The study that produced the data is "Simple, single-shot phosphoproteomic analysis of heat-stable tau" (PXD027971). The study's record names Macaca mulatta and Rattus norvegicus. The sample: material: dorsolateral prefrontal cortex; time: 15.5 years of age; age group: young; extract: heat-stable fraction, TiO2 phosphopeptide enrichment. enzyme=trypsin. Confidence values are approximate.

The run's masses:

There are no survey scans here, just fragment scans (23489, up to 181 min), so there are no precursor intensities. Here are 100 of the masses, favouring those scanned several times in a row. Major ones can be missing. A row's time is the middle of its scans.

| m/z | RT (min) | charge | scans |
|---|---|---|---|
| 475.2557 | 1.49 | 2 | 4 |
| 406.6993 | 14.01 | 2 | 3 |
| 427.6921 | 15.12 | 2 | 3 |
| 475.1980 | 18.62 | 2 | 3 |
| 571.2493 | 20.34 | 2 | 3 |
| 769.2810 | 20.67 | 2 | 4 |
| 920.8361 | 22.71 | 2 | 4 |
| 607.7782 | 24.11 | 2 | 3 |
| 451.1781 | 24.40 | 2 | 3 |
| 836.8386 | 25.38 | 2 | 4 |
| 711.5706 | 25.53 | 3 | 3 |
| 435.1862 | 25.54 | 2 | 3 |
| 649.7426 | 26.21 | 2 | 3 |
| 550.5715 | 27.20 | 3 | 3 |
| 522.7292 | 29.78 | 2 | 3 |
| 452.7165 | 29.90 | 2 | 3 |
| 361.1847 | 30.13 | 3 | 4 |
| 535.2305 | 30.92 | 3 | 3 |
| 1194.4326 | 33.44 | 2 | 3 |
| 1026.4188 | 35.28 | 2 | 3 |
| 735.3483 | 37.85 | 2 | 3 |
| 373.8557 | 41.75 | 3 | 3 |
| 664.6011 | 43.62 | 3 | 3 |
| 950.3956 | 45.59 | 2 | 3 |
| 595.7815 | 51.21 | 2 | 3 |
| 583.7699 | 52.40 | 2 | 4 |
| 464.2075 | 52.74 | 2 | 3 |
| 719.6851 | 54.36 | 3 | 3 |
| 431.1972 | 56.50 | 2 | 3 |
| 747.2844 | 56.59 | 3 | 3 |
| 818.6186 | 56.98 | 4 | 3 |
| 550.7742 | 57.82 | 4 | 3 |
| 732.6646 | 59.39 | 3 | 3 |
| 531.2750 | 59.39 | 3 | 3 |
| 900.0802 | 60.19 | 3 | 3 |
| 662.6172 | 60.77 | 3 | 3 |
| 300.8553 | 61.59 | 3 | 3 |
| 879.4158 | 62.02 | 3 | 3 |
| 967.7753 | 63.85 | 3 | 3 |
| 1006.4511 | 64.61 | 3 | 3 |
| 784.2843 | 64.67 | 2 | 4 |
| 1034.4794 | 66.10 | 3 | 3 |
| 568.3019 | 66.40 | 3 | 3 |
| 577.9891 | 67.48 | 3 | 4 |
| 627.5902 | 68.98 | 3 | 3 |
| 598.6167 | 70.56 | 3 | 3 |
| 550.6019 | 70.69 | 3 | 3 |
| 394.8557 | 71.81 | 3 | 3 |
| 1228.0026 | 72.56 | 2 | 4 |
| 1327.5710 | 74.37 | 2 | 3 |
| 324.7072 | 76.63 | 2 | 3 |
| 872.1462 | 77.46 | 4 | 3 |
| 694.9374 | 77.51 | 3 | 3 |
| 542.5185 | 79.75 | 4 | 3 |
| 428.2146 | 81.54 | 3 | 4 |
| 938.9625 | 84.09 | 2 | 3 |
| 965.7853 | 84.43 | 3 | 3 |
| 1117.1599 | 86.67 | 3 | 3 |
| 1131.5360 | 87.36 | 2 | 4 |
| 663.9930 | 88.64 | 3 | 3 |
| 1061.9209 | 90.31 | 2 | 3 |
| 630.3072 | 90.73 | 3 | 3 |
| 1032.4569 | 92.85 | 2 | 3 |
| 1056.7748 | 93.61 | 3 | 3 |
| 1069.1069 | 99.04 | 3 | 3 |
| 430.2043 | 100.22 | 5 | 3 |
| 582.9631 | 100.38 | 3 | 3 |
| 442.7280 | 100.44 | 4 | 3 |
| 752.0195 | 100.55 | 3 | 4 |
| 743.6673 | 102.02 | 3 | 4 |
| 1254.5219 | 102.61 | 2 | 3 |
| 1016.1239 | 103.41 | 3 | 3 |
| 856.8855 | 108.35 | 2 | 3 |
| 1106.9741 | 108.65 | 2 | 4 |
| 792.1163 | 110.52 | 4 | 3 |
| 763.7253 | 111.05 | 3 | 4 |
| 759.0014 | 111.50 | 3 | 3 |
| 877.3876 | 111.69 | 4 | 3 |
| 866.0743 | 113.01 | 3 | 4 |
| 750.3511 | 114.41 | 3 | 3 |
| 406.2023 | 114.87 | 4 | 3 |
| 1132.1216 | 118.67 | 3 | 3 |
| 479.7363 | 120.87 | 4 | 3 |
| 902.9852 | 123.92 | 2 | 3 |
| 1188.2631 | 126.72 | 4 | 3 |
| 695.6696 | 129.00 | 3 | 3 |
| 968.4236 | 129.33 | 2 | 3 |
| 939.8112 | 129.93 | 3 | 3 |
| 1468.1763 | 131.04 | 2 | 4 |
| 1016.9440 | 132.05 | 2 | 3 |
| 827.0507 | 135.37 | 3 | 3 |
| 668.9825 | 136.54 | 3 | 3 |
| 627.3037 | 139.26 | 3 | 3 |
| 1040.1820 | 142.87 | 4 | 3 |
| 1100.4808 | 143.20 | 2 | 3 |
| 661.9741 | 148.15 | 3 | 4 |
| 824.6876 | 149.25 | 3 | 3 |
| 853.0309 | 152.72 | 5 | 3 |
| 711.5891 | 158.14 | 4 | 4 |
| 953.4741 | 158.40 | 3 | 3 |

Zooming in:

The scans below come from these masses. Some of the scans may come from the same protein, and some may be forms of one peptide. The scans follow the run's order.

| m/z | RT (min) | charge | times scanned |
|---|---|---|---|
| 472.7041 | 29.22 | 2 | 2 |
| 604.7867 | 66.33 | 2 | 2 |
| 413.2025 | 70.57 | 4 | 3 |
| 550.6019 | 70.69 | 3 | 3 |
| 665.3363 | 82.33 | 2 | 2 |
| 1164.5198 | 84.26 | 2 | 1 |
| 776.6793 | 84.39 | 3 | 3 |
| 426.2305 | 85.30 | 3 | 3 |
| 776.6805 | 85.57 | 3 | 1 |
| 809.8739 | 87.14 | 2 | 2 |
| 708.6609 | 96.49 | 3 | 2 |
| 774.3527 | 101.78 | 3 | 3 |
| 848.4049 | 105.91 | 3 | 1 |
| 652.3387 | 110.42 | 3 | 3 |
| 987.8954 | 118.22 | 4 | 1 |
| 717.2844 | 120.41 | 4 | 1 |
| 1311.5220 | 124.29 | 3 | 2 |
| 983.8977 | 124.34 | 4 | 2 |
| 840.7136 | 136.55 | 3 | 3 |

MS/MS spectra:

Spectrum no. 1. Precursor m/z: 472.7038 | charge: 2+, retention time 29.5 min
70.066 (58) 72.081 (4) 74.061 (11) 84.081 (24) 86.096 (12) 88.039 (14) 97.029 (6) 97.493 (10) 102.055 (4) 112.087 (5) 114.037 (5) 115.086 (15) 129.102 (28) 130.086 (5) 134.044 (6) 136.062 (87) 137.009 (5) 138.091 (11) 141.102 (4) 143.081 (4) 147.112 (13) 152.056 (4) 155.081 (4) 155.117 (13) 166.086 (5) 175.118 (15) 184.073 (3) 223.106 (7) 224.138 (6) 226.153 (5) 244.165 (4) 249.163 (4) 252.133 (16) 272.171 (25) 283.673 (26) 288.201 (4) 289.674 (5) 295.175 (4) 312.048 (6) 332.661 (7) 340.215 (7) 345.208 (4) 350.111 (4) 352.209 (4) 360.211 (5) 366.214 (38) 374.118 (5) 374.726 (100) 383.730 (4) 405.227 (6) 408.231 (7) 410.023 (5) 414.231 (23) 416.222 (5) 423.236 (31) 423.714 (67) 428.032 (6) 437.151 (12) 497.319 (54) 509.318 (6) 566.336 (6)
Ions assigned: nothing assigned
ID: unidentified

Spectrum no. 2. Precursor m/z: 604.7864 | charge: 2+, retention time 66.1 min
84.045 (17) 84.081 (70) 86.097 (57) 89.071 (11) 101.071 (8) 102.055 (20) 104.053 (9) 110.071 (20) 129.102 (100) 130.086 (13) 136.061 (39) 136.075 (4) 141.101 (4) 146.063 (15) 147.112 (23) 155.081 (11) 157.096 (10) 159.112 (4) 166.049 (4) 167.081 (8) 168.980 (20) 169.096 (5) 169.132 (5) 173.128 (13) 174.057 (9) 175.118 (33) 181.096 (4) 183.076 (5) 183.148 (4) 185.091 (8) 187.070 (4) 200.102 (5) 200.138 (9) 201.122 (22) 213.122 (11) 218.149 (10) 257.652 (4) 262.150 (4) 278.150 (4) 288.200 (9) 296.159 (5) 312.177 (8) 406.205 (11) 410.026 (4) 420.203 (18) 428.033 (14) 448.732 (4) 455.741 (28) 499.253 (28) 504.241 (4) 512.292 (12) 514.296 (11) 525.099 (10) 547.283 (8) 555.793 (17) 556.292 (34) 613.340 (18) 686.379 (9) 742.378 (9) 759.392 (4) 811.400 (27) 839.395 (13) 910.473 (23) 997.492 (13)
Ions assigned: 175.118 -> y1; 312.177 -> y2; 512.292 -> y4; 613.340 -> y5; 742.378 -> y6; 201.122 -> b2; 811.400 -> y7-H3PO4; 406.205 -> y7-H3PO4²⁺; 910.473 -> y8-H3PO4; 455.741 -> y8-H3PO4²⁺; 499.253 -> y9-H3PO4²⁺; 173.128 -> a2; 555.793 -> p-H3PO4²⁺; 84.045 -> imm. E-H2O; 86.097 -> imm. L/I; 102.055 -> imm. E; 110.071 -> imm. H
ID: LSVS[Phospho]ETSLHR (99%)
Protein: Early endosome antigen 1 (EEA1, A0A5F7ZEM7)

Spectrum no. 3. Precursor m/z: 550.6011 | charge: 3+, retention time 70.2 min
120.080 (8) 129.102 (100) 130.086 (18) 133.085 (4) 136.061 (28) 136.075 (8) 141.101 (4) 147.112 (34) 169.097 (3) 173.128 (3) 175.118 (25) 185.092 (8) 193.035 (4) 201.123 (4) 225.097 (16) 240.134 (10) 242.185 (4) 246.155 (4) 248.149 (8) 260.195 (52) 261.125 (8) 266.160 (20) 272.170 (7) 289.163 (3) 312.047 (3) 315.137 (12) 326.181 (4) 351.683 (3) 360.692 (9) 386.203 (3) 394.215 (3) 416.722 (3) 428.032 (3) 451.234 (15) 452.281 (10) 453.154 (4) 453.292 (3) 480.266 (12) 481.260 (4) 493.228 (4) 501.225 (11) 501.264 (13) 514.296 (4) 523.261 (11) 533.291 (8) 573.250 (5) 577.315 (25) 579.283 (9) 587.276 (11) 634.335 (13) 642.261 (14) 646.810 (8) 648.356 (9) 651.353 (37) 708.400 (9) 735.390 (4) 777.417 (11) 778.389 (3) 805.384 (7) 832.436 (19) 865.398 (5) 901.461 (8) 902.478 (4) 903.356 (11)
Ions assigned: 147.112 -> y1; 260.195 -> y2; 533.291 -> y5; 634.335 -> y6; 735.390 -> y7; 832.436 -> y8; 416.722 -> y8²⁺; 266.160 -> b2; 394.215 -> b4; 523.261 -> b5; 651.353 -> b6; 326.181 -> b6²⁺; 129.102 -> y1-H2O; 130.086 -> y1-NH3; 242.185 -> y2-H2O; 901.461 -> y9-H3PO4; 451.234 -> y9-H3PO4²⁺; 248.149 -> b2-H2O; 360.692 -> b7-H3PO4²⁺; 646.810 -> b13-H3PO4²⁺; 386.203 -> internal KGAE; 573.250 -> internal PTTSAD
ID: HKGAEKS[Phospho]PTTSADLK (99%)
Protein: Brain enriched myelin associated protein 1 (EGK_02280, G7N4H9)

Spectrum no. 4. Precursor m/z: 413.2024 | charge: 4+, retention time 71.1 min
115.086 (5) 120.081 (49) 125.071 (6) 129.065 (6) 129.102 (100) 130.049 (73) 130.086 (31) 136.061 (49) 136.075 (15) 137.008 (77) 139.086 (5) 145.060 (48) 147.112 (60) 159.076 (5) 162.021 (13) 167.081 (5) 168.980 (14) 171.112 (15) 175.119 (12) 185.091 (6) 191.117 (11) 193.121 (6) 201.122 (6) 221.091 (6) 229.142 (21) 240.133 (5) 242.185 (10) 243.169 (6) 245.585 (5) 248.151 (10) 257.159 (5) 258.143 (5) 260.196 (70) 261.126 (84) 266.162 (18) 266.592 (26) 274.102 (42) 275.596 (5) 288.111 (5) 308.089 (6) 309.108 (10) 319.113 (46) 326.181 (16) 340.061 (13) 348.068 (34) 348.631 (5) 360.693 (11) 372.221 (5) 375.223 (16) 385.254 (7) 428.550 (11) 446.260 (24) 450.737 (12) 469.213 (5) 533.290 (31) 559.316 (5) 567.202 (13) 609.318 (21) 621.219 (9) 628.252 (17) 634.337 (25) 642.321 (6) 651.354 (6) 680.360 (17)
Same neutral mass as scan 3, in a different charge state. The peaks in common include scan 3's b2, b6, b6²⁺, y1, y2, y5 and y6.
Ions assigned: 147.112 -> y1; 260.196 -> y2; 375.223 -> y3; 446.260 -> y4; 533.290 -> y5; 634.337 -> y6; 266.162 -> b2; 651.354 -> b6; 326.181 -> b6²⁺; 129.102 -> y1-H2O; 130.086 -> y1-NH3; 242.185 -> y2-H2O; 243.169 -> y2-NH3; 258.143 -> y5-H2O²⁺; 248.151 -> b2-H2O; 125.071 -> b2-NH3²⁺; 360.693 -> b7-H3PO4²⁺; 257.159 -> internal KGA; 274.102 -> internal SAD
ID: HKGAEKS[Phospho]PTTSADLK (95%) / HKGAEKSPT[Phospho]TSADLK (5%)
Protein: Brain enriched myelin associated protein 1 (EGK_02280, G7N4H9)

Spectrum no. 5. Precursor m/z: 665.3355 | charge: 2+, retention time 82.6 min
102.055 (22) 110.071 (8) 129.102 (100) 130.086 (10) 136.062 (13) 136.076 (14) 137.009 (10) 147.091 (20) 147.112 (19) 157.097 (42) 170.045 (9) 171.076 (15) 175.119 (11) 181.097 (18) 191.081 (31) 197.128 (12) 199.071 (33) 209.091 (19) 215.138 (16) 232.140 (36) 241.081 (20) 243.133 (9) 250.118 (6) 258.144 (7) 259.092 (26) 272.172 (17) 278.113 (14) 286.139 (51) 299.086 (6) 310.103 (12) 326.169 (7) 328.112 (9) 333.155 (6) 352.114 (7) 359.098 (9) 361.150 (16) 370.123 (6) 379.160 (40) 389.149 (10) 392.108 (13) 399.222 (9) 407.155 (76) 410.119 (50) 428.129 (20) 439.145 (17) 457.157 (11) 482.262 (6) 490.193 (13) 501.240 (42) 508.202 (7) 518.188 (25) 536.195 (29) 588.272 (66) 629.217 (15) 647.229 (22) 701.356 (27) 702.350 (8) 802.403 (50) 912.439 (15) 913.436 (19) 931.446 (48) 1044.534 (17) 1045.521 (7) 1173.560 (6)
Ions assigned: 175.119 -> y1; 232.140 -> y2; 501.240 -> y5; 588.272 -> y6; 701.356 -> y7; 802.403 -> y8; 931.446 -> y9; 1044.534 -> y10; 157.097 -> b2; 286.139 -> b3; 399.222 -> b4; 913.436 -> y9-H2O; 129.102 -> a2; 258.144 -> a3; 102.055 -> imm. E
ID: GVEIETISPGDGR (99%)
Protein: Peptidyl-prolyl cis-trans isomerase FKBP1B (Fkbp1b, P97534, Rattus norvegicus)

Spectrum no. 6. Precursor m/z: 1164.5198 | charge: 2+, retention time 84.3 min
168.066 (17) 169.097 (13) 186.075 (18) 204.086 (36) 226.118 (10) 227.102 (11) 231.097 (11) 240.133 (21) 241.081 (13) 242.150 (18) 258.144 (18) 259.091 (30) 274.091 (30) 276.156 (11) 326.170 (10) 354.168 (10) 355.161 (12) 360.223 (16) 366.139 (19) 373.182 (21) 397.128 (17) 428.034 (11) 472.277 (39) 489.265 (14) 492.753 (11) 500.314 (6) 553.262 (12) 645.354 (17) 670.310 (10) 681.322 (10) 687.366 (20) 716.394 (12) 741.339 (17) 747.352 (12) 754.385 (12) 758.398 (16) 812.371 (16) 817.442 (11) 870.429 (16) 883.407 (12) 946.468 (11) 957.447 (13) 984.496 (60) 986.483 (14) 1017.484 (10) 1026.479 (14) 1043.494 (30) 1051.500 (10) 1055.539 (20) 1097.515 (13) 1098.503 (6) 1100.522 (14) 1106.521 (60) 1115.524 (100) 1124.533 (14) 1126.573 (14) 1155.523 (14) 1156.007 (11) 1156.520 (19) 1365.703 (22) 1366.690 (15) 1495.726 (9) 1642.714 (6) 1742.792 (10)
Ions assigned: 360.223 -> y3; 489.265 -> y4; 645.354 -> y6; 716.394 -> y7; 817.442 -> y8; 946.468 -> y9; 373.182 -> b3; 670.310 -> b6; 870.429 -> b8; 957.447 -> b9; 1026.479 -> b10-H3PO4; 1642.714 -> b16-H3PO4; 1115.524 -> p-H3PO4²⁺; 1156.007 -> p-NH3²⁺
ID: SERPEASLSS[Phospho]EEETAGVENVK (90%) / SERPEASLS[Phospho]SEEETAGVENVK (10%)
Protein: Protein tyrosine phosphatase receptor type N2 (PTPRN2, F6UWH5)

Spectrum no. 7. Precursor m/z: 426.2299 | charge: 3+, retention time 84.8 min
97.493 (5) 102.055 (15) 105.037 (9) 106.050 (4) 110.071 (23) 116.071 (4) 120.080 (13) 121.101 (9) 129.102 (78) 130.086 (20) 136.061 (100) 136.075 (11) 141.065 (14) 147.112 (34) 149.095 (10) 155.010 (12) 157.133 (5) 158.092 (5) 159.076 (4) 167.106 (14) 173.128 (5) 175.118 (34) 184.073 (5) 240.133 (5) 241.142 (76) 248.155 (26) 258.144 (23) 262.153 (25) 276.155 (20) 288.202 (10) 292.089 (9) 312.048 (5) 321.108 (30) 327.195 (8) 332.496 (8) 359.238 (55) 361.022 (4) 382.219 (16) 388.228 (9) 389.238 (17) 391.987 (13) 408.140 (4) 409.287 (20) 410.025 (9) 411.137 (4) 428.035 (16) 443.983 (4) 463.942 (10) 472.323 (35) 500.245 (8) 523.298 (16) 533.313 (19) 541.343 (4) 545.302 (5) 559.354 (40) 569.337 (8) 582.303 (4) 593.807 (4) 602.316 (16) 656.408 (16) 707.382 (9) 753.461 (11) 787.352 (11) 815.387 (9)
Ions assigned: 175.118 -> y1; 288.202 -> y2; 359.238 -> y3; 472.323 -> y4; 559.354 -> y5; 656.408 -> y6; 753.461 -> y7; 582.303 -> y10²⁺; 158.092 -> y1-NH3; 541.343 -> y5-H2O; 533.313 -> y10-H3PO4²⁺; 523.298 -> b5-H3PO4; 262.153 -> b5-H3PO4²⁺; 707.382 -> b7-H3PO4; 787.352 -> b7-H2O; 173.128 -> a2; 411.137 -> internal SRS[Phospho]
ID: LSRS[Phospho]PPSLALR (85%) / LS[Phospho]RSPPSLALR (10%)
Protein: Rho guanine nucleotide exchange factor 11 (ARHGEF11, G7ME17)

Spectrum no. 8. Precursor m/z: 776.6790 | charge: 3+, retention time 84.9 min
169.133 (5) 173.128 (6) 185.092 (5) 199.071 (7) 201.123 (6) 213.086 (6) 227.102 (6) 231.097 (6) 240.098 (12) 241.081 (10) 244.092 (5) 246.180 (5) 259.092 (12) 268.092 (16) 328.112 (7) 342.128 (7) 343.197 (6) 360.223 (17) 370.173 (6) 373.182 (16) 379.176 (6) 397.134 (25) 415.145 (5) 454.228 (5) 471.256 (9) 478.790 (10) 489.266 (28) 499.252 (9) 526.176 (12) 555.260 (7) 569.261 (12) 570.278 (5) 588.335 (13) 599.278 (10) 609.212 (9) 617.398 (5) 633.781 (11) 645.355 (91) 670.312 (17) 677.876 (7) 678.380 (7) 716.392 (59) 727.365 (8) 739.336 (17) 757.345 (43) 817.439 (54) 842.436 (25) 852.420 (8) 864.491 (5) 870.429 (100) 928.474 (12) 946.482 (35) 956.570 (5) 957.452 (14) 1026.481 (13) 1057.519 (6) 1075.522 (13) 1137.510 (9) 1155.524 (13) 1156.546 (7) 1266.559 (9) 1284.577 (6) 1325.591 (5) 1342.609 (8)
The same neutral mass as scan 6, in a different charge state. Recurring here: that scan's b8, b9, y3, y4, y6, y7, y8 and y9.
Ions assigned: 246.180 -> y2; 360.223 -> y3; 489.266 -> y4; 588.335 -> y5; 645.355 -> y6; 716.392 -> y7; 817.439 -> y8; 946.482 -> y9; 1075.522 -> y10; 373.182 -> b3; 599.278 -> b5; 670.312 -> b6; 757.345 -> b7; 379.176 -> b7²⁺; 870.429 -> b8; 957.452 -> b9; 343.197 -> y3-NH3; 471.256 -> y4-H2O; 928.474 -> y9-H2O; 1057.519 -> y10-H2O; 199.071 -> b2-H2O; 739.336 -> b7-H2O; 370.173 -> b7-H2O²⁺; 852.420 -> b8-H2O; 1026.481 -> b10-H3PO4; 1155.524 -> b11-H3PO4; 1284.577 -> b12-H3PO4; 842.436 -> a8; 173.128 -> internal SL-CO; 201.123 -> internal SL; 213.086 -> internal ET-H2O; 227.102 -> internal PE; 231.097 -> internal ET; 241.081 -> internal EE-H2O; 244.092 -> internal EN; 259.092 -> internal EE
ID: SERPEASLSS[Phospho]EEETAGVENVK (90%) / SERPEASLS[Phospho]SEEETAGVENVK (10%)
Protein: Protein tyrosine phosphatase receptor type N2 (PTPRN2, F6UWH5)

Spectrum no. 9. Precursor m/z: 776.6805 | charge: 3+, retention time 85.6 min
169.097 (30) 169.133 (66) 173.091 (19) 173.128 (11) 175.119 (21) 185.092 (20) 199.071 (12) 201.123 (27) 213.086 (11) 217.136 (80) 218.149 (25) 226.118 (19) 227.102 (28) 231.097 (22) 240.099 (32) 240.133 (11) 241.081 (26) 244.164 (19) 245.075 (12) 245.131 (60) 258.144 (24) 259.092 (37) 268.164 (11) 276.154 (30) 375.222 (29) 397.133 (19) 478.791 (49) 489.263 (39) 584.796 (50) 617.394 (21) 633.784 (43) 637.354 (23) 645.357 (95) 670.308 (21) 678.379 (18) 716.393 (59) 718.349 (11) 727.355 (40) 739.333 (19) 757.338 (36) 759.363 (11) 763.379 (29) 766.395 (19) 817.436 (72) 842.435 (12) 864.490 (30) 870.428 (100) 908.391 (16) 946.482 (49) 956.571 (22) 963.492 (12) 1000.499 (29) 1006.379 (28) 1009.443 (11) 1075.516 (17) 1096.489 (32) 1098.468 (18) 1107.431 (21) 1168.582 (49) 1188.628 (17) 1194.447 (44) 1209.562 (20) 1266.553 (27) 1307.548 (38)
The same precursor as scan 8. A modification may sit on another residue here, which would move the fragments between the two sites. Recurring here: scan 8's b7, b8, y4, y6, y7, y8, y9 and y10.
Ions assigned: 489.263 -> y4; 245.131 -> y4²⁺; 645.357 -> y6; 716.393 -> y7; 817.436 -> y8; 946.482 -> y9; 1075.516 -> y10; 670.308 -> b6; 757.338 -> b7; 870.428 -> b8; 199.071 -> b2-H2O; 739.333 -> b7-H2O; 1107.431 -> b10-NH3; 842.435 -> a8
ID: SERPEASLS[Phospho]SEEETAGVENVK (55%) / SERPEASLSS[Phospho]EEETAGVENVK (30%)
Protein: Protein tyrosine phosphatase receptor type N2 (PTPRN2, F6UWH5)

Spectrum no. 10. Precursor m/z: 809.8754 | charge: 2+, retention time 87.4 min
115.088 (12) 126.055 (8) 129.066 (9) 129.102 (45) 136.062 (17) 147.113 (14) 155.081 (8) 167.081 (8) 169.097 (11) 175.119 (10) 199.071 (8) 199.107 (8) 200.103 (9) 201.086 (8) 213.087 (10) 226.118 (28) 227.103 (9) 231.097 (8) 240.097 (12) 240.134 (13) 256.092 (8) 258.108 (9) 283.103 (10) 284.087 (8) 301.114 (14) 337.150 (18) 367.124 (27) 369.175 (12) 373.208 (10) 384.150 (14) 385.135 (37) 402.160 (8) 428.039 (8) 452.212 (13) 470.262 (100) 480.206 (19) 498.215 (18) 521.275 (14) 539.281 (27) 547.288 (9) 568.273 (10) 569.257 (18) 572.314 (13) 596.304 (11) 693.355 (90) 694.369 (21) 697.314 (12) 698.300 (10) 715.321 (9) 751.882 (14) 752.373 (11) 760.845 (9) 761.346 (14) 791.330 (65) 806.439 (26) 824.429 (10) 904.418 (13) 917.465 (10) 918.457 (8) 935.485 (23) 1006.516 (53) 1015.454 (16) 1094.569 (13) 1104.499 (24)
Ions assigned: 147.113 -> y1; 373.208 -> y3; 470.262 -> y4; 791.330 -> y7; 904.418 -> y8; 1104.499 -> y10; 301.114 -> b3; 402.160 -> b4; 715.321 -> b7; 129.102 -> y1-H2O; 539.281 -> y5-H3PO4; 596.304 -> y6-H3PO4; 693.355 -> y7-H3PO4; 806.439 -> y8-H3PO4; 935.485 -> y9-H3PO4; 1015.454 -> y9-H2O; 1006.516 -> y10-H3PO4; 283.103 -> b3-H2O; 284.087 -> b3-NH3; 384.150 -> b4-H2O; 385.135 -> b4-NH3; 498.215 -> b5-NH3; 568.273 -> b6-H2O; 569.257 -> b6-NH3; 697.314 -> b7-H2O; 698.300 -> b7-NH3; 155.081 -> internal PG; 199.107 -> internal PE-CO; 201.086 -> internal AE; 227.103 -> internal PE
ID: QGDTLAELPGS[Phospho]PPEK (99%)
Protein: Reticulon (EGK_06080, G7NCQ8)

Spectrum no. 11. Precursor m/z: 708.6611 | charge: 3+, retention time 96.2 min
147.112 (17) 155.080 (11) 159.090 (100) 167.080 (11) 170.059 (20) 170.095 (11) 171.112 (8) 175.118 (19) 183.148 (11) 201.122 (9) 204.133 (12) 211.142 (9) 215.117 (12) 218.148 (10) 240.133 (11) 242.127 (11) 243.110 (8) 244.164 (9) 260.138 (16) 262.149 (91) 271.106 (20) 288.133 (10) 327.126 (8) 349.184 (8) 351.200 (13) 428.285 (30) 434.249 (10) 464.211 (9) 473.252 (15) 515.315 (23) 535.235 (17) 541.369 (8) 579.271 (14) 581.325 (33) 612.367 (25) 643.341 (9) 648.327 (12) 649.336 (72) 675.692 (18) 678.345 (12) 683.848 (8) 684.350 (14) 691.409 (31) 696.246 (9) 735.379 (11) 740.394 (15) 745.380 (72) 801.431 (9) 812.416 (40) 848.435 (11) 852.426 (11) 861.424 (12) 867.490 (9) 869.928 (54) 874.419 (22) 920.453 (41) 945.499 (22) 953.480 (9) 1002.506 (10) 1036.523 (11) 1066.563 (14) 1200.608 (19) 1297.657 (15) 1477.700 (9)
Ions assigned: 175.118 -> y1; 262.149 -> y2; 464.211 -> y4; 648.327 -> y6; 745.380 -> y7; 874.419 -> y8; 1002.506 -> y9; 1200.608 -> y11; 1297.657 -> y12; 649.336 -> y12²⁺; 288.133 -> b2; 683.848 -> y13-H3PO4²⁺; 740.394 -> y14-H3PO4²⁺; 812.416 -> y16-H3PO4²⁺; 869.928 -> y17-H3PO4²⁺; 920.453 -> y18-H3PO4²⁺; 260.138 -> a2; 183.148 -> internal PL-CO; 201.122 -> internal SL; 211.142 -> internal PL; 159.090 -> imm. W
ID: WTDGSLS[Phospho]PPTKEPLASDSR (99%)
Protein: Rho guanine nucleotide exchange factor 11 (ARHGEF11, G7ME17)

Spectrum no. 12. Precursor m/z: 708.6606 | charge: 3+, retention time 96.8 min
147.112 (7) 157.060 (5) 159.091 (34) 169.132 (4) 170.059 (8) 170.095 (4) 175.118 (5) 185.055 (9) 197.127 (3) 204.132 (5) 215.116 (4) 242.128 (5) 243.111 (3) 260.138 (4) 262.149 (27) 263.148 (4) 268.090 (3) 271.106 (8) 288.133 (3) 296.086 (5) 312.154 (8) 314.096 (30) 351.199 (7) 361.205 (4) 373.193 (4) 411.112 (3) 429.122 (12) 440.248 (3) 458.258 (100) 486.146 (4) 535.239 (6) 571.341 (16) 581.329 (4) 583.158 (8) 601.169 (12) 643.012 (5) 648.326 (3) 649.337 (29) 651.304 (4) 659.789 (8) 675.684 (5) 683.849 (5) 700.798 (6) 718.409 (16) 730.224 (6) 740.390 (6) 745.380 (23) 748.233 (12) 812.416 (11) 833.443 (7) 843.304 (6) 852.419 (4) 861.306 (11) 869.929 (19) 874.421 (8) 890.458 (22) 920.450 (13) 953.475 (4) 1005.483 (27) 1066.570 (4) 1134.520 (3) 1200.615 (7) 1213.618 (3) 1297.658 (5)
The same precursor as scan 11. The peaks in common include scan 11's y1, y2, y6, y7, y8, y11, y12 and y12²⁺.
Ions assigned: 175.118 -> y1; 262.149 -> y2; 535.239 -> y5; 648.326 -> y6; 745.380 -> y7; 373.193 -> y7²⁺; 874.421 -> y8; 1200.615 -> y11; 1297.658 -> y12; 649.337 -> y12²⁺; 288.133 -> b2; 683.849 -> y13-H3PO4²⁺; 740.390 -> y14-H3PO4²⁺; 812.416 -> y16-H3PO4²⁺; 869.929 -> y17-H3PO4²⁺; 920.450 -> y18-H3PO4²⁺; 260.138 -> a2; 159.091 -> imm. W
ID: WTDGSLS[Phospho]PPTKEPLASDSR (99%)
Protein: Rho guanine nucleotide exchange factor 11 (ARHGEF11, G7ME17)

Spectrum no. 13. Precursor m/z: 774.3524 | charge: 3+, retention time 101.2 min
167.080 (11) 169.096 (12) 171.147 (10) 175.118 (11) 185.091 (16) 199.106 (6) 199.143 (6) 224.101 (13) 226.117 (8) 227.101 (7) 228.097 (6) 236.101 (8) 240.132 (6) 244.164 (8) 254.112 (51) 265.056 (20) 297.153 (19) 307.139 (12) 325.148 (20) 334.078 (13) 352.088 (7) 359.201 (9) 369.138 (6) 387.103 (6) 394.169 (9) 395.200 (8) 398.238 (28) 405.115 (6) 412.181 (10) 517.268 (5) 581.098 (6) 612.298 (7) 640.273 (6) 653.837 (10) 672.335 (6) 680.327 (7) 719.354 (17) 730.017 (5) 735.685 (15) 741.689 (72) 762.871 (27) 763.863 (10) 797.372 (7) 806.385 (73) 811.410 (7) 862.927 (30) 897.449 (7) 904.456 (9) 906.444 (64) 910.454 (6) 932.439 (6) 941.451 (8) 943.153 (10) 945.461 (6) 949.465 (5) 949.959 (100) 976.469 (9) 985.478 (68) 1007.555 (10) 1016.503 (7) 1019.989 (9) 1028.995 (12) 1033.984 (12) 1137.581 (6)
Ions assigned: 175.118 -> y1; 359.201 -> y3; 517.268 -> y10²⁺; 653.837 -> y13²⁺; 719.354 -> y14²⁺; 762.871 -> y15²⁺; 806.385 -> y16²⁺; 862.927 -> y17²⁺; 906.444 -> y18²⁺; 949.959 -> y19²⁺; 985.478 -> y20²⁺; 1028.995 -> y21²⁺; 265.056 -> b2; 352.088 -> b3; 672.335 -> y6-NH3; 945.461 -> y9-NH3; 1016.503 -> y10-NH3; 941.451 -> y19-NH3²⁺; 976.469 -> y20-H2O²⁺; 1019.989 -> y21-H2O²⁺; 167.080 -> b2-H3PO4; 254.112 -> b3-H3PO4; 334.078 -> b3-H2O; 325.148 -> b4-H3PO4; 405.115 -> b4-H2O; 412.181 -> b5-H3PO4; 612.298 -> b7-H3PO4; 741.689 -> p-H3PO4³⁺; 185.091 -> internal PS
ID: S[Phospho]PSASSLSSMSSVASSVSSRPSR (90%) / SPS[Phospho]ASSLSSMSSVASSVSSRPSR (10%)
Protein: CAP-Gly domain-containing protein (EGK_04303, G7N627)

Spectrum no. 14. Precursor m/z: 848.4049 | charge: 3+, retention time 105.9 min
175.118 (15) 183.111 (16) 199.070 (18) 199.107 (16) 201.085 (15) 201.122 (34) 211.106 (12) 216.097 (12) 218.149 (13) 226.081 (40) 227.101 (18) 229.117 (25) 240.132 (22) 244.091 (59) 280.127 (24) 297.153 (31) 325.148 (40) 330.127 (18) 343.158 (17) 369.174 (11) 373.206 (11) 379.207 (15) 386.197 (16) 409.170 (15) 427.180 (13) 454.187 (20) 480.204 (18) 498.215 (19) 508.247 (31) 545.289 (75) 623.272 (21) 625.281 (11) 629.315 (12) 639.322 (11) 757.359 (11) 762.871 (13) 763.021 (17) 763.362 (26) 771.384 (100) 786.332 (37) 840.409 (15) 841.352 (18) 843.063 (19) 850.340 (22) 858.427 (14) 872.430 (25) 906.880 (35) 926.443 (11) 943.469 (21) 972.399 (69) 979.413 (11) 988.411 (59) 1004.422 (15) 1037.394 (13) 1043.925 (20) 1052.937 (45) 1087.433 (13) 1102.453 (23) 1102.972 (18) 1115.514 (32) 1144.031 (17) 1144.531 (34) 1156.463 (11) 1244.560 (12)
Ions assigned: 218.149 -> y2; 545.289 -> y5; 771.384 -> y7; 386.197 -> y7²⁺; 872.430 -> y8; 943.469 -> y9; 1115.514 -> y11; 1244.560 -> y12; 229.117 -> b2; 629.315 -> b6; 926.443 -> y9-NH3; 211.106 -> b2-H2O; 427.180 -> b4-H2O; 498.215 -> b5-H2O; 840.409 -> b8-H2O; 201.122 -> a2; 244.091 -> internal GDA; 343.158 -> internal DLN; 625.281 -> internal PEPTEA
ID: EVESALQTVDLNEGDATPEPTEAK (90%)
Protein: Brain enriched myelin associated protein 1 (EGK_02280, G7N4H9)

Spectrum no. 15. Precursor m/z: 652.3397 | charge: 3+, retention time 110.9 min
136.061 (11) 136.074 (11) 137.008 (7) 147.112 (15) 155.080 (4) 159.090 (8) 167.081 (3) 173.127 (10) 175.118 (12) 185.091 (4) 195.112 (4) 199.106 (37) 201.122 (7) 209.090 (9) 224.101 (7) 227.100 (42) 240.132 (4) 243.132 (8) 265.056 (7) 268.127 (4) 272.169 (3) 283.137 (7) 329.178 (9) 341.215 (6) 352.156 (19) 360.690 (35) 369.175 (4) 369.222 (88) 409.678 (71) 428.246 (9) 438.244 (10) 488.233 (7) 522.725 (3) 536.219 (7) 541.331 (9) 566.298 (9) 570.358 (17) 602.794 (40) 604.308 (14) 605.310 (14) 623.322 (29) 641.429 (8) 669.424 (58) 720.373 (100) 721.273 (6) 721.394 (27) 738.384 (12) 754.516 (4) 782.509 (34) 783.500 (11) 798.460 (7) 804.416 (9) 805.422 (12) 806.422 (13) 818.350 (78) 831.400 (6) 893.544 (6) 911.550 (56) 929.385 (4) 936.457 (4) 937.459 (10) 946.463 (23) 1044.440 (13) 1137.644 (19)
Ions assigned: 175.118 -> y1; 272.169 -> y2; 369.222 -> y3; 536.219 -> y4; 818.350 -> y7; 409.678 -> y7²⁺; 1044.440 -> y9; 522.725 -> y9²⁺; 570.358 -> b5; 669.424 -> b6; 782.509 -> b7; 911.550 -> b8; 1137.644 -> b10; 438.244 -> y4-H3PO4; 566.298 -> y5-H3PO4; 623.322 -> y6-H3PO4; 720.373 -> y7-H3PO4; 360.690 -> y7-H3PO4²⁺; 929.385 -> y8-H2O; 946.463 -> y9-H3PO4; 893.544 -> b8-H2O; 641.429 -> a6; 754.516 -> a7; 155.080 -> internal PG; 173.127 -> internal LS-CO; 195.112 -> internal PP; 199.106 -> internal EP-CO; 201.122 -> internal LS; 209.090 -> internal EP-H2O; 227.100 -> internal EP; 243.132 -> internal IE; 265.056 -> internal S[Phospho]P; 283.137 -> internal PGQ; 329.178 -> internal SLQ; 341.215 -> internal LQV; 428.246 -> internal SLQV
ID: KLSLQVIEPEPGQS[Phospho]PPR (99%)
Protein: Phospholipid phosphatase-related protein type 4 (EGK_01000, G7MI48)

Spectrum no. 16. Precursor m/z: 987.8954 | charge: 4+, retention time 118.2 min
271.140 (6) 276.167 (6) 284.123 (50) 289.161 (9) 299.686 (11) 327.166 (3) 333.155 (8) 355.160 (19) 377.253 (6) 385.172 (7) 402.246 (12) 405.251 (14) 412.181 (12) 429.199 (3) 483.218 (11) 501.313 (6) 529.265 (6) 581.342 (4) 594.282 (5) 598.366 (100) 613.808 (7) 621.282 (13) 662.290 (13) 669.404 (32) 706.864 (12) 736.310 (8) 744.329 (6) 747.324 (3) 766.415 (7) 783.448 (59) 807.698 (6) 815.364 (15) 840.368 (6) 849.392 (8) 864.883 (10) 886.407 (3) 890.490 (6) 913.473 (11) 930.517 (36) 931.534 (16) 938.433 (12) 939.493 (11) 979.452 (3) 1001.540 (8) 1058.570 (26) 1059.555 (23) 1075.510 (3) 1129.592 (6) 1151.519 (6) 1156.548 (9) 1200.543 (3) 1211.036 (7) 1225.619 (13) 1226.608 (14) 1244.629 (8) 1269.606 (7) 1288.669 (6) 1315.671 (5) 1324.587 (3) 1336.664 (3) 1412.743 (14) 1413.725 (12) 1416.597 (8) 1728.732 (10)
Ions assigned: 289.161 -> y2; 402.246 -> y3; 501.313 -> y4; 598.366 -> y5; 299.686 -> y5²⁺; 669.404 -> y6; 783.448 -> y7; 930.517 -> y8; 1001.540 -> y9; 1058.570 -> y10; 1129.592 -> y11; 1244.629 -> y12; 1315.671 -> y13; 1412.743 -> y14; 706.864 -> y14²⁺; 271.140 -> b3; 747.324 -> b7; 581.342 -> y5-NH3; 766.415 -> y7-NH3; 913.473 -> y8-NH3; 1226.608 -> y12-H2O; 613.808 -> y12-H2O²⁺; 284.123 -> internal PAD; 333.155 -> internal NFA; 355.160 -> internal APAD; 412.181 -> internal PADAG; 483.218 -> internal PADAGA
ID: GVNFAEEPM[Oxidation]HS[Phospho]DS[Phospho]EDGEEEEAAPADAGAFNAPVINR (90%)
Protein: Protein kinase cAMP-dependent type II regulatory subunit beta (PRKAR2B, F6Q503)

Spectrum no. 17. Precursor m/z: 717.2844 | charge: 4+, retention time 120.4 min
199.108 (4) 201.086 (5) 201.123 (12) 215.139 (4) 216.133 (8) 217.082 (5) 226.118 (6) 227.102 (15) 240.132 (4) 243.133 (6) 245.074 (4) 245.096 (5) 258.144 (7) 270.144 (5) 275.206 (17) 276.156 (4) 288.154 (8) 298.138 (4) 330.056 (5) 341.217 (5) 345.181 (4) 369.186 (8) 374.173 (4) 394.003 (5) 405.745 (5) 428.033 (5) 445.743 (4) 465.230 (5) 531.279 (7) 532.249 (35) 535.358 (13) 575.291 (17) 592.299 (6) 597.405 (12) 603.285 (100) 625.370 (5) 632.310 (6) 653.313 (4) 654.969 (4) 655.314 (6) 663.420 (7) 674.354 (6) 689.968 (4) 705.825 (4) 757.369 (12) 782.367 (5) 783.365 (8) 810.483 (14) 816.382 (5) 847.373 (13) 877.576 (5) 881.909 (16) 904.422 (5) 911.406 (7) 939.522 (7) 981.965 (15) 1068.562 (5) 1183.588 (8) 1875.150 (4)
Ions assigned: 275.206 -> y2; 535.358 -> y4; 663.420 -> y5; 810.483 -> y6; 405.745 -> y6²⁺; 939.522 -> y7; 1068.562 -> y8; 1183.588 -> y9; 592.299 -> y9²⁺; 369.186 -> b3; 532.249 -> b4; 603.285 -> b5; 847.373 -> b7; 575.291 -> a5; 217.082 -> internal DE-CO; 245.074 -> internal DE; 245.096 -> internal PM[Oxidation]
ID: RPDYAPM[Oxidation]ES[Phospho]S[Phospho]DEEDEEFQFIKK (99%)
Protein: Microfibril associated protein 1 (MFAP1, G7MX16)

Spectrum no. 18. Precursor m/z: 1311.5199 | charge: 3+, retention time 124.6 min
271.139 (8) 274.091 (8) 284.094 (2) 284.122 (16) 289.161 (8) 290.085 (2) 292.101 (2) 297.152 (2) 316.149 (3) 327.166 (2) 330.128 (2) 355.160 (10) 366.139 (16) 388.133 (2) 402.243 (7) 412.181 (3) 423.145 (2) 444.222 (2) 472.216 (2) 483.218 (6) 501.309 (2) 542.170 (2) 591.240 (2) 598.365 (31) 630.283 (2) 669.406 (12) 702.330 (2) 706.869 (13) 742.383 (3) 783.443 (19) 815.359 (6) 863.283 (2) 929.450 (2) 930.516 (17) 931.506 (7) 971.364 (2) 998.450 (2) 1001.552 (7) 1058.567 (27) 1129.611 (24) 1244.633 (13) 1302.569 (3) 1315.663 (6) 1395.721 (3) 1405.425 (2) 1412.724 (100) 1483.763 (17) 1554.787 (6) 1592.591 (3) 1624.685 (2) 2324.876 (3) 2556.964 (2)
Compared with scan 16, this peptide measures about 16.01 Da lighter. Recurring here: that scan's y8, y9, y10, y11, y12, y13, y14 and y14²⁺.
Ions assigned: 289.161 -> y2; 402.243 -> y3; 501.309 -> y4; 598.365 -> y5; 669.406 -> y6; 783.443 -> y7; 930.516 -> y8; 1001.552 -> y9; 1058.567 -> y10; 1129.611 -> y11; 1244.633 -> y12; 1315.663 -> y13; 1412.724 -> y14; 706.869 -> y14²⁺; 1483.763 -> y15; 742.383 -> y15²⁺; 1554.787 -> y16; 271.139 -> b3; 1395.721 -> y14-NH3; 472.216 -> b5-NH3; 1592.591 -> b14-H3PO4; 284.122 -> internal PAD; 330.128 -> internal AEE; 355.160 -> internal APAD; 388.133 -> internal EEE; 412.181 -> internal PADAG; 483.218 -> internal PADAGA
ID: GVNFAEEPMHS[Phospho]DS[Phospho]EDGEEEEAAPADAGAFNAPVINR (90%)
Protein: Protein kinase cAMP-dependent type II regulatory subunit beta (PRKAR2B, F6Q503)

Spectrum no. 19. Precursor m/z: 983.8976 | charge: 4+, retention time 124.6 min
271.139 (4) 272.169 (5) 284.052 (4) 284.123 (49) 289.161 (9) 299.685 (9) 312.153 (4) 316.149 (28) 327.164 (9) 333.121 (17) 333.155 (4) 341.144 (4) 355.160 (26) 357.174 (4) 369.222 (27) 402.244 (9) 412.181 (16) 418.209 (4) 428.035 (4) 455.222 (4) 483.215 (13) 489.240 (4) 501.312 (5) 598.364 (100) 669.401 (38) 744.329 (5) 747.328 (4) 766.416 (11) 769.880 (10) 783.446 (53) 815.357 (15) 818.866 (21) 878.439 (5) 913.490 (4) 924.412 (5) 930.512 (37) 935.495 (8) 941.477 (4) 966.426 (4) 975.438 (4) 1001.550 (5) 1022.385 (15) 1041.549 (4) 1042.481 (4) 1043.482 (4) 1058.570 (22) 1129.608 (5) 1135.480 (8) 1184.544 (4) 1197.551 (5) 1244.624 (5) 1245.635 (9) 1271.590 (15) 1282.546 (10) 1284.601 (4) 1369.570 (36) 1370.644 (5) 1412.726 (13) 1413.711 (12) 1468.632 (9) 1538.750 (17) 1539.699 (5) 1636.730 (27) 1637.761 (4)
Same neutral mass as scan 18, at another charge and at about the same time. The peaks in common include scan 18's y6, y7, y8, y9, y10, y11, y12 and y14.
Ions assigned: 289.161 -> y2; 402.244 -> y3; 501.312 -> y4; 598.364 -> y5; 299.685 -> y5²⁺; 669.401 -> y6; 783.446 -> y7; 930.512 -> y8; 1001.550 -> y9; 1058.570 -> y10; 1129.608 -> y11; 1244.624 -> y12; 1412.726 -> y14; 271.139 -> b3; 418.209 -> b4; 489.240 -> b5; 747.328 -> b7; 766.416 -> y7-NH3; 913.490 -> y8-NH3; 1041.549 -> y10-NH3; 284.123 -> internal PAD; 333.155 -> internal NFA; 355.160 -> internal APAD; 412.181 -> internal PADAG; 483.215 -> internal PADAGA
ID: GVNFAEEPMHS[Phospho]DS[Phospho]EDGEEEEAAPADAGAFNAPVINR (90%)
Protein: Protein kinase cAMP-dependent type II regulatory subunit beta (PRKAR2B, F6Q503)

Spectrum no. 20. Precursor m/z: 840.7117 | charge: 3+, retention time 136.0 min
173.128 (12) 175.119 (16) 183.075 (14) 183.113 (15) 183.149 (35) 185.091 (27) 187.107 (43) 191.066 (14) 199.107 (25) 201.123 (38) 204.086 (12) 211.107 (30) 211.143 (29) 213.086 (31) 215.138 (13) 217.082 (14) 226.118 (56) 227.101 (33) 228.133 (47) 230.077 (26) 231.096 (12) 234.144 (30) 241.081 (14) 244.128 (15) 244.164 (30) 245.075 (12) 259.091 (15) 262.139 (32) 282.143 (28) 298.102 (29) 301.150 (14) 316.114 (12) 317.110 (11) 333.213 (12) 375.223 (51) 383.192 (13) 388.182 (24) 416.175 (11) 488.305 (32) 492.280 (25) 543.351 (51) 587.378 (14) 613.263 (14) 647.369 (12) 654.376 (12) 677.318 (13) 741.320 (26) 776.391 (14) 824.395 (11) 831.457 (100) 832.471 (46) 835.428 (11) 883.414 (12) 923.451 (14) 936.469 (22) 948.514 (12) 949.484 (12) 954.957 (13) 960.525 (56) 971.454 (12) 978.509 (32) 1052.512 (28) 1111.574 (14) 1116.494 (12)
Ions assigned: 262.139 -> y2; 375.223 -> y3; 488.305 -> y4; 587.378 -> y5; 960.525 -> y8; 677.318 -> y11²⁺; 187.107 -> b2; 244.128 -> b3; 416.175 -> b5; 226.118 -> b3-H2O; 388.182 -> a5; 230.077 -> internal GDG; 317.110 -> internal SGDG
ID: VSGDGVIEKDS[Phospho]PES[Phospho]PFEVIIDK (90%)
Protein: Reticulon (EGK_06080, G7NCQ8)

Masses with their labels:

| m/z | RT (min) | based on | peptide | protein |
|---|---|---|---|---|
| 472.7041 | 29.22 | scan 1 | unknown | - |
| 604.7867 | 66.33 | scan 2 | LSVS[Phospho]ETSLHR | EEA1 |
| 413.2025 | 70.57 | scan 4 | HKGAEKS[Phospho]PTTSADLK (site uncertain) | Brain enriched myelin associated protein 1 (G7N4H9) |
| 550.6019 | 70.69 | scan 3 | HKGAEKS[Phospho]PTTSADLK | Brain enriched myelin associated protein 1 (G7N4H9) |
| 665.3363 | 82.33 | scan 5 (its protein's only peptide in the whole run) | GVEIETISPGDGR | Fkbp1b (rests on one peptide) |
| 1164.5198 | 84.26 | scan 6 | SERPEASLSS[Phospho]EEETAGVENVK (site uncertain) | PTPRN2 |
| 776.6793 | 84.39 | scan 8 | SERPEASLSS[Phospho]EEETAGVENVK (site uncertain) | PTPRN2 |
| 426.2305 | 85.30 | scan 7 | LSRS[Phospho]PPSLALR (site uncertain) | ARHGEF11 |
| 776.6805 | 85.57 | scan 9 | SERPEASLS[Phospho]SEEETAGVENVK (site uncertain) | PTPRN2 |
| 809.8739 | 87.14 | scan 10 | QGDTLAELPGS[Phospho]PPEK | Reticulon (G7NCQ8) |
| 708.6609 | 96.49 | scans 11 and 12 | WTDGSLS[Phospho]PPTKEPLASDSR | ARHGEF11 |
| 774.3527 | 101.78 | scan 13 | S[Phospho]PSASSLSSMSSVASSVSSRPSR (site uncertain) | CAP-Gly domain-containing protein (G7N627) |
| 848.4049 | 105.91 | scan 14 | EVESALQTVDLNEGDATPEPTEAK | Brain enriched myelin associated protein 1 (G7N4H9) |
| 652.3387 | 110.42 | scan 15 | KLSLQVIEPEPGQS[Phospho]PPR | Phospholipid phosphatase-related protein type 4 (G7MI48) |
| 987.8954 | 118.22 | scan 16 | GVNFAEEPM[Oxidation]HS[Phospho]DS[Phospho]EDGEEEEAAPADAGAFNAPVINR | PRKAR2B |
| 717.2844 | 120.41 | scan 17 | RPDYAPM[Oxidation]ES[Phospho]S[Phospho]DEEDEEFQFIKK | MFAP1 |
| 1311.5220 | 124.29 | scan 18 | GVNFAEEPMHS[Phospho]DS[Phospho]EDGEEEEAAPADAGAFNAPVINR | PRKAR2B |
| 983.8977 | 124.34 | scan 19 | GVNFAEEPMHS[Phospho]DS[Phospho]EDGEEEEAAPADAGAFNAPVINR | PRKAR2B |
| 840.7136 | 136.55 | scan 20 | VSGDGVIEKDS[Phospho]PES[Phospho]PFEVIIDK | Reticulon (G7NCQ8) |

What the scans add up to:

- Scans 3, 4 and 14: 2 peptides of Brain enriched myelin associated protein 1 (EGK_02280, G7N4H9). These scans cover residues 353-367 and 439-462 of its 614 residues.
- Scans 7, 11 and 12: 2 peptides of Rho guanine nucleotide exchange factor 11 (ARHGEF11, G7ME17). These scans cover residues 1450-1460 and 1514-1532 of its 1562 residues.
- Scans 10 and 20: 2 peptides of Reticulon (EGK_06080, G7NCQ8). These scans cover residues 233-254 and 443-457 of its 1030 residues.